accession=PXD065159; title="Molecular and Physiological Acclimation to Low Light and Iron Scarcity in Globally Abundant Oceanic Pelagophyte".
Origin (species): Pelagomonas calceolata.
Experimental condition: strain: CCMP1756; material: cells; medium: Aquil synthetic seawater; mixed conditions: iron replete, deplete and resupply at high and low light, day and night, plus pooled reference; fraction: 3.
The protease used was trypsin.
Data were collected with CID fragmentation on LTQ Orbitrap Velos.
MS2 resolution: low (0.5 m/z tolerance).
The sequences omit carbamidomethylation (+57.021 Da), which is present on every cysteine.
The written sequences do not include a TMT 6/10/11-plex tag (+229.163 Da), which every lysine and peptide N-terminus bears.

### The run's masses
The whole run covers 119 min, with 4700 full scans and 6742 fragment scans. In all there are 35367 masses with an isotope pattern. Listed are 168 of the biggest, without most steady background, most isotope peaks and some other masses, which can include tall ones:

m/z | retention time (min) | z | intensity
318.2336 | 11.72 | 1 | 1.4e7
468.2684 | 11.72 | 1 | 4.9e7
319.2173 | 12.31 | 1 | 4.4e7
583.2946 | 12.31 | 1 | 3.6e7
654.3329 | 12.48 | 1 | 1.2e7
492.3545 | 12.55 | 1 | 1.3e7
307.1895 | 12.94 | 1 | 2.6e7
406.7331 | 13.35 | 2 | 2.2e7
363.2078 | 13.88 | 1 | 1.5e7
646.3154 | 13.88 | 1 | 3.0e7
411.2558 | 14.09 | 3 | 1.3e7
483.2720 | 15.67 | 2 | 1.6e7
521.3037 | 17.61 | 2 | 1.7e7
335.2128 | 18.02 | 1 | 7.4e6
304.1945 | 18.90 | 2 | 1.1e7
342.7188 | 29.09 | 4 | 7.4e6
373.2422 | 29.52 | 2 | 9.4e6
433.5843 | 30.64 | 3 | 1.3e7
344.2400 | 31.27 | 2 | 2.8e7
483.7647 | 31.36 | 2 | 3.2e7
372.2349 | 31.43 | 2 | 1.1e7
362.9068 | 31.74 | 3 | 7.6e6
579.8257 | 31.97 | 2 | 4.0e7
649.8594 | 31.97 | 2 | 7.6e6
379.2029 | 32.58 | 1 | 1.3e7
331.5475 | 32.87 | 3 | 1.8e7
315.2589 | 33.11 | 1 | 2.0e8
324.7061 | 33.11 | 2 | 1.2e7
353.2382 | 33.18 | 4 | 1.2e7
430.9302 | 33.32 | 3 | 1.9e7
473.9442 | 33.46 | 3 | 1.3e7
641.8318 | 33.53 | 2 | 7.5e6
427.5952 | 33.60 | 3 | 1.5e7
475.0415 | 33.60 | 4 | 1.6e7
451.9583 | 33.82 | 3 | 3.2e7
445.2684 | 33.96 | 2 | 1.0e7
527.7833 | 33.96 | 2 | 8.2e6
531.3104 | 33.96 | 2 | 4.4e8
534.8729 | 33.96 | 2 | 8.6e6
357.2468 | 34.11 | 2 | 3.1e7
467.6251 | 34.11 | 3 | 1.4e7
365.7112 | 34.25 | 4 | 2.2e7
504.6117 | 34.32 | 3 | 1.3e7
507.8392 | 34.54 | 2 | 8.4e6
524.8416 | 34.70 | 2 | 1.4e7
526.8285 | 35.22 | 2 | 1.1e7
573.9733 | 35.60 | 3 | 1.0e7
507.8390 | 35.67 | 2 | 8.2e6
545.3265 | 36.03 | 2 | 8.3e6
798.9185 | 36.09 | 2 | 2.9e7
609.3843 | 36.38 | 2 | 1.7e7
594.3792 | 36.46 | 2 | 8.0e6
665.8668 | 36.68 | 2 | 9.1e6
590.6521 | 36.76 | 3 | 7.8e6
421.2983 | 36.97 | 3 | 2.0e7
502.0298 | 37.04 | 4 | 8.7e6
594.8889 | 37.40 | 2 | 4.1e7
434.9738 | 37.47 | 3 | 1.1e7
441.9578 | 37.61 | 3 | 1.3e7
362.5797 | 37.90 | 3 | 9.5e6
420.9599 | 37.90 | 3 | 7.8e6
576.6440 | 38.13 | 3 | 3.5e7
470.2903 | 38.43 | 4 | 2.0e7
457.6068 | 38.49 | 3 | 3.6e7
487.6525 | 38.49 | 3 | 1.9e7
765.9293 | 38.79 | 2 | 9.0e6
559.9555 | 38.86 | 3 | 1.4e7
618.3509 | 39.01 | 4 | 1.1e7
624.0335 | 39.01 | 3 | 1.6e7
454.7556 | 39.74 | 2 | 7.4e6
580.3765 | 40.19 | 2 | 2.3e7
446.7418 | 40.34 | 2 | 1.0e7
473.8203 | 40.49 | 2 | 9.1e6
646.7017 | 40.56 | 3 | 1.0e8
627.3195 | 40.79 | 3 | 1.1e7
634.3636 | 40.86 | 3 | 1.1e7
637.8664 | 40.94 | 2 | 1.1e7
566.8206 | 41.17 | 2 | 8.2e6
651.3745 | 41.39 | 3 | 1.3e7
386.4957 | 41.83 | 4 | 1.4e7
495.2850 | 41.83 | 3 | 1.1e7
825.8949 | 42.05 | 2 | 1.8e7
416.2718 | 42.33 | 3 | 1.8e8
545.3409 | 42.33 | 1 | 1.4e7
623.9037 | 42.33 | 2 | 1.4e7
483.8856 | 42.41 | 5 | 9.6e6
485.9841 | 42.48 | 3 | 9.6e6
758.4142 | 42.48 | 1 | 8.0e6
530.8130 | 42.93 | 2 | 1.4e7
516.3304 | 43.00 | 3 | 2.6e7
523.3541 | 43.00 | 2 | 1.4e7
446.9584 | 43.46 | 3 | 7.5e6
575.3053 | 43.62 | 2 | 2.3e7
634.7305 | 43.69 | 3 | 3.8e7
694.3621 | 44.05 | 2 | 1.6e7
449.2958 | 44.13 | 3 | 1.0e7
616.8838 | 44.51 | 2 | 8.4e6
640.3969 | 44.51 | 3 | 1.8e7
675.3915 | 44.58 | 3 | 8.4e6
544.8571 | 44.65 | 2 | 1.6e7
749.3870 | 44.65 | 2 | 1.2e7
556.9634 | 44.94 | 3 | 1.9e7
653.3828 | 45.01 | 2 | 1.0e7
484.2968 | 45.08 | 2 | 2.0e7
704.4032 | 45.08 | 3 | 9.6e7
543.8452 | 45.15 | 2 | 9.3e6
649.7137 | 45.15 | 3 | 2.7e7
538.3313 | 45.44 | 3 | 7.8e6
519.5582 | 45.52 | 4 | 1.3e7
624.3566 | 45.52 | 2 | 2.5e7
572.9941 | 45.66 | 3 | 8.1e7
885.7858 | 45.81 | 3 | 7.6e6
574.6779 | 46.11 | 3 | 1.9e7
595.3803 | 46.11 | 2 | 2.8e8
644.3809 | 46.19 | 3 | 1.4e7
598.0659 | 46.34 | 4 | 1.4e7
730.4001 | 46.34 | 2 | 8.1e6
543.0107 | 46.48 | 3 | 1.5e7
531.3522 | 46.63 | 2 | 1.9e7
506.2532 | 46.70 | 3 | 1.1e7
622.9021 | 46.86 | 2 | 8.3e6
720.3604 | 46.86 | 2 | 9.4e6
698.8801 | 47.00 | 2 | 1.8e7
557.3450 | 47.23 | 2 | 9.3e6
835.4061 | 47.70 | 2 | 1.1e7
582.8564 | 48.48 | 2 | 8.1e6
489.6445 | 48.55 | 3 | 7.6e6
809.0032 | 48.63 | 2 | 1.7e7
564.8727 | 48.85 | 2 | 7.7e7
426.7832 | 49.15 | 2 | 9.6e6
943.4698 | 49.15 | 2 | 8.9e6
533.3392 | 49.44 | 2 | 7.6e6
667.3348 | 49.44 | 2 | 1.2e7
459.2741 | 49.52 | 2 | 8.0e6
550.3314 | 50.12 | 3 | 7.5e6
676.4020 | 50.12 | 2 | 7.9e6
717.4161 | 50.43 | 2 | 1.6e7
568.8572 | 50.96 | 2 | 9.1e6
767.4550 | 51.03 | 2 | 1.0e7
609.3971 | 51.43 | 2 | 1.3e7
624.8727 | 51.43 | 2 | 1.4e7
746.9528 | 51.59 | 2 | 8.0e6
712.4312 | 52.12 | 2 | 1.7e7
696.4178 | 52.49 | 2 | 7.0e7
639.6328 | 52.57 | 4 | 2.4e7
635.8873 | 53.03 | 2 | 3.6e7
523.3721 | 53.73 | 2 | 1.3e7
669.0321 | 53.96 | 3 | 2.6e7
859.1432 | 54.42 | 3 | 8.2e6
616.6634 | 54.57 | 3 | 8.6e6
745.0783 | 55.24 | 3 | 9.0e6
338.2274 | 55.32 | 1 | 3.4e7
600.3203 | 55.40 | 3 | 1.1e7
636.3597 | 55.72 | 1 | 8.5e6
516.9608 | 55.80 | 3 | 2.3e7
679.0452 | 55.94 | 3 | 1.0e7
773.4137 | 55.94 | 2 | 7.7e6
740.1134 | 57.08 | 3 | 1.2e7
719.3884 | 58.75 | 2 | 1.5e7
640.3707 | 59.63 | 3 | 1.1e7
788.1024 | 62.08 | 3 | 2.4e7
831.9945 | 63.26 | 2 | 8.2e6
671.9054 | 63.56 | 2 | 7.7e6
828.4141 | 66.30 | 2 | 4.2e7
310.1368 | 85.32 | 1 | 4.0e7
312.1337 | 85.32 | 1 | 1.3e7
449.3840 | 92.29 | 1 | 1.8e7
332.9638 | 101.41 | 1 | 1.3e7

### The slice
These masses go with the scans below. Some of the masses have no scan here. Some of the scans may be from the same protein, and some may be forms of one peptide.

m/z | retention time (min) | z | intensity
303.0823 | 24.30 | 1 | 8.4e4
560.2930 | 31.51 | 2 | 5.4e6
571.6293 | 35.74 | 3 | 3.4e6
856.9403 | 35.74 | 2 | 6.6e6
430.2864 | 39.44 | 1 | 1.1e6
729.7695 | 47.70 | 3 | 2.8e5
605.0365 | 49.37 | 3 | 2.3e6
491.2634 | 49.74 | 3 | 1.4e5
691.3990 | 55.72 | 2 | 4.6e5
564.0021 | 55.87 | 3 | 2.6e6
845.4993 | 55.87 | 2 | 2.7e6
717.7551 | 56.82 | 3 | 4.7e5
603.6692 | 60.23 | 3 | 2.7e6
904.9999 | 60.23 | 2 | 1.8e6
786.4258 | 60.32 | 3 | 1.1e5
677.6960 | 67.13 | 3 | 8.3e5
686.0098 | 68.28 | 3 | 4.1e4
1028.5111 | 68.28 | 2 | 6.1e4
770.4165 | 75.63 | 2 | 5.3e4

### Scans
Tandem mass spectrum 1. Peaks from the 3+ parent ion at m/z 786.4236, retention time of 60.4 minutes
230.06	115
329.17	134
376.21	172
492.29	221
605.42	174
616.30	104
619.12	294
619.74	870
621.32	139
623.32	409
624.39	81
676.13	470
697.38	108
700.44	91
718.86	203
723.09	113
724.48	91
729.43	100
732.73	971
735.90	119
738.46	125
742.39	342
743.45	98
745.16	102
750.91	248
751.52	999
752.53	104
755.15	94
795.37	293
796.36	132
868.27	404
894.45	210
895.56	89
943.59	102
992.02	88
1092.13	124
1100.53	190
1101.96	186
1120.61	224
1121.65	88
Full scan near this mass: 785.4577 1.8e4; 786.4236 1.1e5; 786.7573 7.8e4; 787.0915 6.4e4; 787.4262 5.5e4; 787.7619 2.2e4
Ions assigned: 376.21 -> y1 | 623.32 -> y3 | 738.46 -> y4 | 795.37 -> y5 | 1120.61 -> y8 | 619.74 -> b8^2 | 676.13 -> b9^2 | 868.27 -> b13^2 | 732.73 -> b10^2 or y11^2 | 894.45 -> y6 or b5 | 624.39 -> y3 13C | 796.36 -> y5 13C | 1121.65 -> y8 13C
Interpretation: YFRPTEVDLLVGDCSK (firm, 99%)

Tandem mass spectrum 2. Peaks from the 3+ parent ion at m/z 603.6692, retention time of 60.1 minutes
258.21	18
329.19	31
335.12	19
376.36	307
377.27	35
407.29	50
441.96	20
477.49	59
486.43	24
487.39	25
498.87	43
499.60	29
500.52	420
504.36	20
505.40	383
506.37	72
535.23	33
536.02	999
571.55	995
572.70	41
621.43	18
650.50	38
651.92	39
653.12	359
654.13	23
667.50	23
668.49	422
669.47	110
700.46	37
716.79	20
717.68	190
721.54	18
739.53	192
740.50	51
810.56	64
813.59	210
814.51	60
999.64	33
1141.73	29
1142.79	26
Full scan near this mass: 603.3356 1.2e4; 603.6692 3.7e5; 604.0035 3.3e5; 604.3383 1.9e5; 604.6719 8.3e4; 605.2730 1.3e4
Ions assigned: 376.36 -> y1 | 505.40 -> y2 | 668.49 -> y3 | 739.53 -> y4 | 810.56 -> y5 | 498.87 -> y6^2 | 700.46 -> b6 | 813.59 -> b7 | 407.29 -> b7^2 | 999.64 -> b8 | 500.52 -> b8^2 | 536.02 -> b9^2 | 1141.73 -> b10 | 571.55 -> b10^2 | 653.12 -> b11^2 | 717.68 -> b12^2 | 487.39 -> y2-H2O | 650.50 -> y3-H2O | 377.27 -> y1 13C | 506.37 -> y2 13C | 669.47 -> y3 13C | 740.50 -> y4 13C | 814.51 -> b7 13C | 1142.79 -> b10 13C
Interpretation: AAEAAGLWAAYEK (firm, 99%)

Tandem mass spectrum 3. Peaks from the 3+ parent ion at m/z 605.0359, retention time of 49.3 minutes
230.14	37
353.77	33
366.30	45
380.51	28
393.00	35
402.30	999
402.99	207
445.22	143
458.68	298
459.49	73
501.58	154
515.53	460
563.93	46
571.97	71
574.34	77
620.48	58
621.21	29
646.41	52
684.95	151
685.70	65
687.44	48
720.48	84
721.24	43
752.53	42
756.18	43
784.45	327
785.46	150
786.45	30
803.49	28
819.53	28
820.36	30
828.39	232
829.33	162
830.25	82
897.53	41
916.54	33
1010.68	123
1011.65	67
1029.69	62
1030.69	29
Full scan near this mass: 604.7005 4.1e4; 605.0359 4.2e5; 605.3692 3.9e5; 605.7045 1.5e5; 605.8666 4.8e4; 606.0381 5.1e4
Ions assigned: 445.22 -> y4 | 574.34 -> y5 | 687.44 -> y6 | 784.45 -> y7 | 393.00 -> y7^2 | 897.53 -> y8 | 1010.68 -> y9 | 803.49 -> b3 | 402.30 -> b3^2 | 916.54 -> b4 | 458.68 -> b4^2 | 1029.69 -> b5 | 515.53 -> b5^2 | 620.48 -> b7^2 | 684.95 -> b8^2 | 720.48 -> b9^2 | 756.18 -> b10^2 | 785.46 -> y7 13C | 1030.69 -> b5 13C
Interpretation: KTDILPLEAAQR (firm, 99%)

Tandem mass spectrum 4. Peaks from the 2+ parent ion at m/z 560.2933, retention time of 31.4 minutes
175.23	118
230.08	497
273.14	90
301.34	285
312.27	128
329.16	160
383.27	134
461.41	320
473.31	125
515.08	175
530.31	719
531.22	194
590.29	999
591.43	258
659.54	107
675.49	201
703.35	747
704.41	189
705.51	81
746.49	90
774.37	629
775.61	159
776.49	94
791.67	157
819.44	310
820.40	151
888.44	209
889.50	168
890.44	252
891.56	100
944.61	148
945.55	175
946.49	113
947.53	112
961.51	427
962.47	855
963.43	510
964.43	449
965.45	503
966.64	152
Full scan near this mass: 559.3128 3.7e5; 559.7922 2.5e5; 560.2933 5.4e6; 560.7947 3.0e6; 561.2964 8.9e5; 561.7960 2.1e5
Ions assigned: 175.23 -> y1 | 530.31 -> y5 | 819.44 -> y7 | 301.34 -> b1 | 461.41 -> b2 | 590.29 -> b3 | 703.35 -> b4 | 774.37 -> b5 | 888.44 -> b6 | 945.55 -> b7 | 329.16 -> y3-NH3 | 273.14 -> a1 | 531.22 -> y5 13C | 591.43 -> b3 13C | 704.41 -> b4 13C | 820.40 -> y7 13C | 946.49 -> b7 13C
Interpretation: ACELANGR (firm, 99%)

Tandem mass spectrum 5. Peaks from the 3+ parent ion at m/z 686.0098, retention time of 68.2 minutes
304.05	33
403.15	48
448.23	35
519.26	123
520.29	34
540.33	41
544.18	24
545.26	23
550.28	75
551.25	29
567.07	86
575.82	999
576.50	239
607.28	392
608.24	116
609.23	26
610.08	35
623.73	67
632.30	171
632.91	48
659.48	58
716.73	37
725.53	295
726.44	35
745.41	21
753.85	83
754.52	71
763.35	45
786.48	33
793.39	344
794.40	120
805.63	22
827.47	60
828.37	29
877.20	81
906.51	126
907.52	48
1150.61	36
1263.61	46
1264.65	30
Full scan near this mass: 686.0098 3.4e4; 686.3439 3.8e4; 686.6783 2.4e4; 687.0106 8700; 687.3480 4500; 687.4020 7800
Ions assigned: 403.15 -> y3 | 550.28 -> y4 | 607.28 -> y5 | 793.39 -> y6 | 906.51 -> y7 | 448.23 -> b2 | 519.26 -> b3 | 763.35 -> b5 | 540.33 -> b8^2 | 1150.61 -> b9 | 575.82 -> b9^2 | 1263.61 -> b10 | 632.30 -> b10^2 | 725.53 -> b11^2 | 753.85 -> b12^2 | 827.47 -> b13^2 | 877.20 -> b14^2 | 567.07 -> b9-H2O^2 | 520.29 -> b3 13C | 551.25 -> y4 13C | 608.24 -> y5 13C | 794.40 -> y6 13C | 907.52 -> y7 13C | 1264.65 -> b10 13C
Interpretation: AFAPM(ox)SDNALWGFVER (firm, 99%)

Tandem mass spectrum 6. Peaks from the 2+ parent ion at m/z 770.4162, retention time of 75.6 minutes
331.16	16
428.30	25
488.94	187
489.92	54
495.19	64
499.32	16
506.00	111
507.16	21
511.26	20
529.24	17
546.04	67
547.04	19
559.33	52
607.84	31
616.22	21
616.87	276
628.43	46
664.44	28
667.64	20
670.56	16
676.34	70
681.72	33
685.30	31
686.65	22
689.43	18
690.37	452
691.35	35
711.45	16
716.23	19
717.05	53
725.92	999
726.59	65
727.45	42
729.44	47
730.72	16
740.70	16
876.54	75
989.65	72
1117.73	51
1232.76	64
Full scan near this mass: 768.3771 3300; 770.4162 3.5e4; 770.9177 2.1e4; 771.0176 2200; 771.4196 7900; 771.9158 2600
Ions assigned: 664.44 -> y6 | 428.30 -> b2 | 628.43 -> b4 | 729.44 -> b5 | 876.54 -> b6 | 989.65 -> b7 | 1117.73 -> b8 | 1232.76 -> b9 | 711.45 -> b5-H2O
Interpretation: VVAETFLQDFAA (good, 90%)

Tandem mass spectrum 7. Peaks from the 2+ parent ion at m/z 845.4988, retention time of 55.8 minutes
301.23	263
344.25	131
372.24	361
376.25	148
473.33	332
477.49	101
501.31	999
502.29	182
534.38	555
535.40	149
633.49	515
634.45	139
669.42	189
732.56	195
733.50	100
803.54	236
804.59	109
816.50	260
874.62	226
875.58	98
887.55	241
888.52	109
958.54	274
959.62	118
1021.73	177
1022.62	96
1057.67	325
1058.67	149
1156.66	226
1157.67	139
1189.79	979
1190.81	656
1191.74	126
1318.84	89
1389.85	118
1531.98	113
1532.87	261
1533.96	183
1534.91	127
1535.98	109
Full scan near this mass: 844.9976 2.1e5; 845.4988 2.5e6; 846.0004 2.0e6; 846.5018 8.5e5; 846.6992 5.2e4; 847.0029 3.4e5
Ions assigned: 376.25 -> y1 | 477.49 -> y2 | 534.38 -> y3 | 633.49 -> y4 | 732.56 -> y5 | 803.54 -> y6 | 874.62 -> y7 | 1021.73 -> y8 | 1189.79 -> y10 | 1318.84 -> y11 | 1389.85 -> y12 | 301.23 -> b1 | 372.24 -> b2 | 501.31 -> b3 | 669.42 -> b5 | 816.50 -> b6 | 887.55 -> b7 | 958.54 -> b8 | 1057.67 -> b9 | 1156.66 -> b10 | 344.25 -> a2 | 473.33 -> a3 | 502.29 -> b3 13C | 535.40 -> y3 13C | 634.45 -> y4 13C | 733.50 -> y5 13C | 804.59 -> y6 13C | 875.58 -> y7 13C | 888.52 -> b7 13C | 959.62 -> b8 13C | 1022.62 -> y8 13C | 1058.67 -> b9 13C | 1157.67 -> b10 13C | 1190.81 -> y10 13C
Interpretation: AAEPAFAAVVGTK (firm, 99%)

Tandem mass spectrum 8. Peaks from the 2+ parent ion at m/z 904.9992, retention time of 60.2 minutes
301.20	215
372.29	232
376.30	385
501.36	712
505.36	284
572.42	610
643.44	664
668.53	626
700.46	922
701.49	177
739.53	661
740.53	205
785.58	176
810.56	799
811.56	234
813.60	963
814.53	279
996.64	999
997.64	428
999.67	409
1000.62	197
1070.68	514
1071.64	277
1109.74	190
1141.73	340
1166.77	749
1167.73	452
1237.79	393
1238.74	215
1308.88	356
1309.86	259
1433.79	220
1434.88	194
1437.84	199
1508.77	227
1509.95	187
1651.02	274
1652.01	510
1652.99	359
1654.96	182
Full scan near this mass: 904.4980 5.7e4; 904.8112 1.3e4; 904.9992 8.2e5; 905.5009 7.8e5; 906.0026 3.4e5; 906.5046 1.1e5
The same neutral mass as scan 2, in a different charge state and at about the same time. The peaks in common include scan 2's b7, b8, b10, y1, y2, y3, y4 and y5.
Ions assigned: 376.30 -> y1 | 505.36 -> y2 | 668.53 -> y3 | 739.53 -> y4 | 810.56 -> y5 | 996.64 -> y6 | 1109.74 -> y7 | 1166.77 -> y8 | 1237.79 -> y9 | 1308.88 -> y10 | 1437.84 -> y11 | 1508.77 -> y12 | 301.20 -> b1 | 372.29 -> b2 | 501.36 -> b3 | 572.42 -> b4 | 643.44 -> b5 | 700.46 -> b6 | 813.60 -> b7 | 999.67 -> b8 | 1070.68 -> b9 | 1141.73 -> b10 | 1433.79 -> b12 | 785.58 -> a7 | 701.49 -> b6 13C | 740.53 -> y4 13C | 811.56 -> y5 13C | 814.53 -> b7 13C | 997.64 -> y6 13C | 1000.62 -> b8 13C | 1071.64 -> b9 13C | 1167.73 -> y8 13C | 1238.74 -> y9 13C | 1309.86 -> y10 13C | 1434.88 -> b12 13C | 1509.95 -> y12 13C
Interpretation: AAEAAGLWAAYEK (firm, 99%)

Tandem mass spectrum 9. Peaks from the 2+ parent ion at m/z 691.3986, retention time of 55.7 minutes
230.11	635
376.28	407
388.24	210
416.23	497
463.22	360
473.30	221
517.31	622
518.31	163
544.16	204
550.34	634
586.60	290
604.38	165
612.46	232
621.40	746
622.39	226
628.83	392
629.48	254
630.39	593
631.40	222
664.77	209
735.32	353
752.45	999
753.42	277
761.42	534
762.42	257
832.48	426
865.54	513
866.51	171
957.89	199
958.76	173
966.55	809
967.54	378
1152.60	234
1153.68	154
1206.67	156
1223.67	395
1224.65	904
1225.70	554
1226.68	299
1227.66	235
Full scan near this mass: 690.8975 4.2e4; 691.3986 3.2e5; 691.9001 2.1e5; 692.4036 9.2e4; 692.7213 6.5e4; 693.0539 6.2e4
Ions assigned: 376.28 -> y1 | 463.22 -> y2 | 550.34 -> y3 | 621.40 -> y4 | 752.45 -> y5 | 865.54 -> y6 | 966.55 -> y7 | 416.23 -> b1 | 517.31 -> b2 | 630.39 -> b3 | 761.42 -> b4 | 832.48 -> b5 | 604.38 -> y4-NH3 | 612.46 -> b3-H2O | 388.24 -> a1 | 518.31 -> b2 13C | 622.39 -> y4 13C | 631.40 -> b3 13C | 753.42 -> y5 13C | 762.42 -> b4 13C | 866.51 -> y6 13C | 967.54 -> y7 13C
Interpretation: WTIMASSK (firm, 99%)

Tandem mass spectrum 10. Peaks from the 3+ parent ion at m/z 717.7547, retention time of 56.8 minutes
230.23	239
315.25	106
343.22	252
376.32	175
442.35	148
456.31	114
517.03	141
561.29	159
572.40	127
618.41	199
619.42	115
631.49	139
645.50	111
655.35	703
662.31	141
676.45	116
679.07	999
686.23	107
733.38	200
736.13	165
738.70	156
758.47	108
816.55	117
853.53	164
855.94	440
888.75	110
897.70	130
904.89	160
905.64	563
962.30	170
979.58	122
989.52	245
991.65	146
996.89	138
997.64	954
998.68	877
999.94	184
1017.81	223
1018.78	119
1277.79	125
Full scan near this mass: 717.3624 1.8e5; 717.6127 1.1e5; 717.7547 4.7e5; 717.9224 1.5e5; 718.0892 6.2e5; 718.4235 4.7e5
Ions assigned: 376.32 -> y1 | 561.29 -> y3 | 618.41 -> y4 | 517.03 -> y6^2 | 645.50 -> y8^2 | 738.70 -> y9^2 | 855.94 -> y11^2 | 904.89 -> y12^2 | 343.22 -> b1 | 442.35 -> b2 | 676.45 -> b4 | 991.65 -> b6 | 888.75 -> b12^2 | 758.47 -> b9-H2O^2 | 315.25 -> a1
Interpretation: IVSFWEQGKGNAK (firm, 99%)

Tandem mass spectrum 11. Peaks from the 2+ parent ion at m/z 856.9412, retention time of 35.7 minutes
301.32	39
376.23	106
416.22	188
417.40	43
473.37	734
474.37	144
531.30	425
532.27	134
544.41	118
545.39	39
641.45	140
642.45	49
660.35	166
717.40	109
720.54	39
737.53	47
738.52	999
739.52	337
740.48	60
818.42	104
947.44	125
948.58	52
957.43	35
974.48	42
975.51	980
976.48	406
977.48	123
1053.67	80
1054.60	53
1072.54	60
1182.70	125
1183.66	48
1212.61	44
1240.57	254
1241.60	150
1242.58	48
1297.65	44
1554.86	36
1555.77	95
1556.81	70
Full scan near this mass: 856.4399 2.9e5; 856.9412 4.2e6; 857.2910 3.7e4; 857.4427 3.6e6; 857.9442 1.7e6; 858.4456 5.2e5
Ions assigned: 376.23 -> y1 | 473.37 -> y2 | 544.41 -> y3 | 641.45 -> y4 | 738.52 -> y5 | 1053.67 -> y8 | 1182.70 -> y9 | 1297.65 -> y10 | 301.32 -> b1 | 416.22 -> b2 | 531.30 -> b3 | 660.35 -> b4 | 717.40 -> b5 | 975.51 -> b7 | 1072.54 -> b8 | 1240.57 -> b10 | 720.54 -> y5-H2O | 957.43 -> b7-H2O | 818.42 -> a6 | 947.44 -> a7 | 1212.61 -> a10 | 417.40 -> b2 13C | 474.37 -> y2 13C | 532.27 -> b3 13C | 545.39 -> y3 13C | 739.52 -> y5 13C | 976.48 -> b7 13C | 1183.66 -> y9 13C | 1241.60 -> b10 13C
Interpretation: ADDEGEEPPAPK (firm, 99%)

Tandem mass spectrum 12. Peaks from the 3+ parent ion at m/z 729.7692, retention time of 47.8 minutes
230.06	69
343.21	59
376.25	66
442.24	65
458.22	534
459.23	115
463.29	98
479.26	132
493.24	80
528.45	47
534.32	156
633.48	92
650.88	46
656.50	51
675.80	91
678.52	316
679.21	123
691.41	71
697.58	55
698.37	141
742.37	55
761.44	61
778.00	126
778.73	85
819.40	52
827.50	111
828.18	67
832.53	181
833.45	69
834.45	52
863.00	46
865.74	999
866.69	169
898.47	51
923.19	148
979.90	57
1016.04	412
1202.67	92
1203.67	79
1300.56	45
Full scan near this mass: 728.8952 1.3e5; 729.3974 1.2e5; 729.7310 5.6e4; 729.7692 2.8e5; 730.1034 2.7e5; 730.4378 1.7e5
Ions assigned: 376.25 -> y1 | 463.29 -> y2 | 534.32 -> y3 | 633.48 -> y4 | 761.44 -> y6 | 832.53 -> y7 | 1202.67 -> y11 | 865.74 -> y14^2 | 923.19 -> y15^2 | 343.21 -> b1 | 458.22 -> b2 | 493.24 -> b5^2 | 678.52 -> b9^2 | 742.37 -> b11^2 | 778.00 -> b12^2 | 827.50 -> b13^2 | 863.00 -> b14^2 | 459.23 -> b2 13C | 833.45 -> y7 13C | 1203.67 -> y11 13C
Interpretation: LDGKIPGTDAGAVASK (firm, 99%)

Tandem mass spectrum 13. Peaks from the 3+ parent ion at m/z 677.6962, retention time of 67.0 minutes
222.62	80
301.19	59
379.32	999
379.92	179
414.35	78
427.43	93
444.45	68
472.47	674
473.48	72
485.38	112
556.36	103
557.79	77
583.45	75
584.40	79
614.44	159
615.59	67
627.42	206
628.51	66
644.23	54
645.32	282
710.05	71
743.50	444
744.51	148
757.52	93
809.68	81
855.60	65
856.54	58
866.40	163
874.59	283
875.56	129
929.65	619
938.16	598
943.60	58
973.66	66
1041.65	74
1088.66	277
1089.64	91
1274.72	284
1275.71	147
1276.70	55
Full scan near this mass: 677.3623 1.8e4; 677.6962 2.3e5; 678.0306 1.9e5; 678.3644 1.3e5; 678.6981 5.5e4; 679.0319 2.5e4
Ions assigned: 444.45 -> y3 | 222.62 -> y3^2 | 757.52 -> y6 | 379.32 -> y6^2 | 943.60 -> y8 | 472.47 -> y8^2 | 645.32 -> y11^2 | 809.68 -> y14^2 | 866.40 -> y15^2 | 301.19 -> b1 | 414.35 -> b2 | 485.38 -> b3 | 614.44 -> b4 | 743.50 -> b5 | 874.59 -> b6 | 973.66 -> b7 | 1088.66 -> b8 | 1274.72 -> b10 | 427.43 -> y3-NH3 | 556.36 -> y4-NH3 | 627.42 -> y5-NH3 | 855.60 -> y7-NH3 | 1041.65 -> y9-NH3 | 615.59 -> b4 13C | 628.51 -> y5-NH3 13C | 744.51 -> b5 13C | 875.56 -> b6 13C | 1089.64 -> b8 13C | 1275.71 -> b10 13C
Interpretation: ALAEEMVDADLAELRR (firm, 99%)

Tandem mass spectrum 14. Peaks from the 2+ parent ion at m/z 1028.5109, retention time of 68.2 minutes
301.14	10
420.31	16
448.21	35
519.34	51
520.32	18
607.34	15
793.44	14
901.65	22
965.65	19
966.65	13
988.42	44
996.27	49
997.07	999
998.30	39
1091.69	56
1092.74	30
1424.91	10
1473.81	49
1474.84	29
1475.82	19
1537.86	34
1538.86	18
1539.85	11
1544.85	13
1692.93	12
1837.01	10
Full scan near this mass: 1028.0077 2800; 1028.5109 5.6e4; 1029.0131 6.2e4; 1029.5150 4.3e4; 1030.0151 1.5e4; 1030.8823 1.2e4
The same neutral mass as scan 5, in a different charge state and at about the same time. Recurring here: that scan's b2, b3, y5 and y6.
Ions assigned: 607.34 -> y5 | 793.44 -> y6 | 1091.69 -> y9 | 1537.86 -> y13 | 301.14 -> b1 | 448.21 -> b2 | 519.34 -> b3 | 420.31 -> a2 | 520.32 -> b3 13C | 1092.74 -> y9 13C | 1538.86 -> y13 13C
Interpretation: AFAPM(ox)SDNALWGFVER (good, 90%)

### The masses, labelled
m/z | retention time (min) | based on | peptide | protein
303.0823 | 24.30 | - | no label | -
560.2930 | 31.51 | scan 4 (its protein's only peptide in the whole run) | ACELANGR | Uncharacterized protein (A0A7S4A108) (rests on one peptide)
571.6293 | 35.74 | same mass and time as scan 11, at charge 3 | ADDEGEEPPAPK | Peroxisomal membrane protein MPV17 (A0A8J2ST67)
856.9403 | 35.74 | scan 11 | ADDEGEEPPAPK | Peroxisomal membrane protein MPV17 (A0A8J2ST67)
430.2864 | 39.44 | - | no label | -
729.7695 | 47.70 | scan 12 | LDGKIPGTDAGAVASK | Peroxisomal membrane protein MPV17 (A0A8J2ST67)
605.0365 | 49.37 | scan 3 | KTDILPLEAAQR | PseI/NeuA/B-like domain-containing protein (A0A6S8TKI6)
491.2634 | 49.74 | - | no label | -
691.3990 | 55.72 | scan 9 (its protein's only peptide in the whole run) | WTIMASSK | Uncharacterized protein (A0A8J2WM21) (rests on one peptide)
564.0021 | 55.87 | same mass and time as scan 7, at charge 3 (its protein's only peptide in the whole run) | AAEPAFAAVVGTK | RanBP2-type domain-containing protein (A0A8J2SQL7) (rests on one peptide)
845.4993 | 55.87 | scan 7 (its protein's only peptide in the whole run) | AAEPAFAAVVGTK | RanBP2-type domain-containing protein (A0A8J2SQL7) (rests on one peptide)
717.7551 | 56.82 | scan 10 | IVSFWEQGKGNAK | PseI/NeuA/B-like domain-containing protein (A0A6S8TKI6)
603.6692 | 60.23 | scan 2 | AAEAAGLWAAYEK | Peroxisomal membrane protein MPV17 (A0A8J2ST67)
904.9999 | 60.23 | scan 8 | AAEAAGLWAAYEK | Peroxisomal membrane protein MPV17 (A0A8J2ST67)
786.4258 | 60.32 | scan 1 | YFRPTEVDLLVGDCSK | GDP-mannose 4,6-dehydratase (A0A8J2WW38)
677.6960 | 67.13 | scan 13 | ALAEEMVDADLAELRR | GDP-mannose 4,6-dehydratase (A0A8J2WW38)
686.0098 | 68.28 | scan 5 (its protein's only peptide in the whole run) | AFAPM(ox)SDNALWGFVER | Uncharacterized protein (A0A8J2S9P3) (rests on one peptide)
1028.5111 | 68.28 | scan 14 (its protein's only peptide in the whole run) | AFAPM(ox)SDNALWGFVER | Uncharacterized protein (A0A8J2S9P3) (rests on one peptide)
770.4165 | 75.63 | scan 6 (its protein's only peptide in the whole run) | VVAETFLQDFAA | Actin-related protein 2/3 complex subunit 4 (A0A7S3ZNM1) (rests on one peptide)

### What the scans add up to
- Scans 1 and 13: 2 peptides of GDP-mannose 4,6-dehydratase (PECAL_2P28640, A0A8J2WW38). These scans cover residues 311-326 and 341-356 of its 363 residues.
- Scans 2, 8, 11 and 12: 3 peptides of Peroxisomal membrane protein MPV17 (PECAL_5P10660, A0A8J2ST67). These scans cover residues 86-110 and 172-187 of its 282 residues.
- Scans 3 and 10: 2 peptides of PseI/NeuA/B-like domain-containing protein (PCAL00307_LOCUS9098, A0A6S8TKI6). These scans cover residues 265-277 and 380-391 of its 409 residues.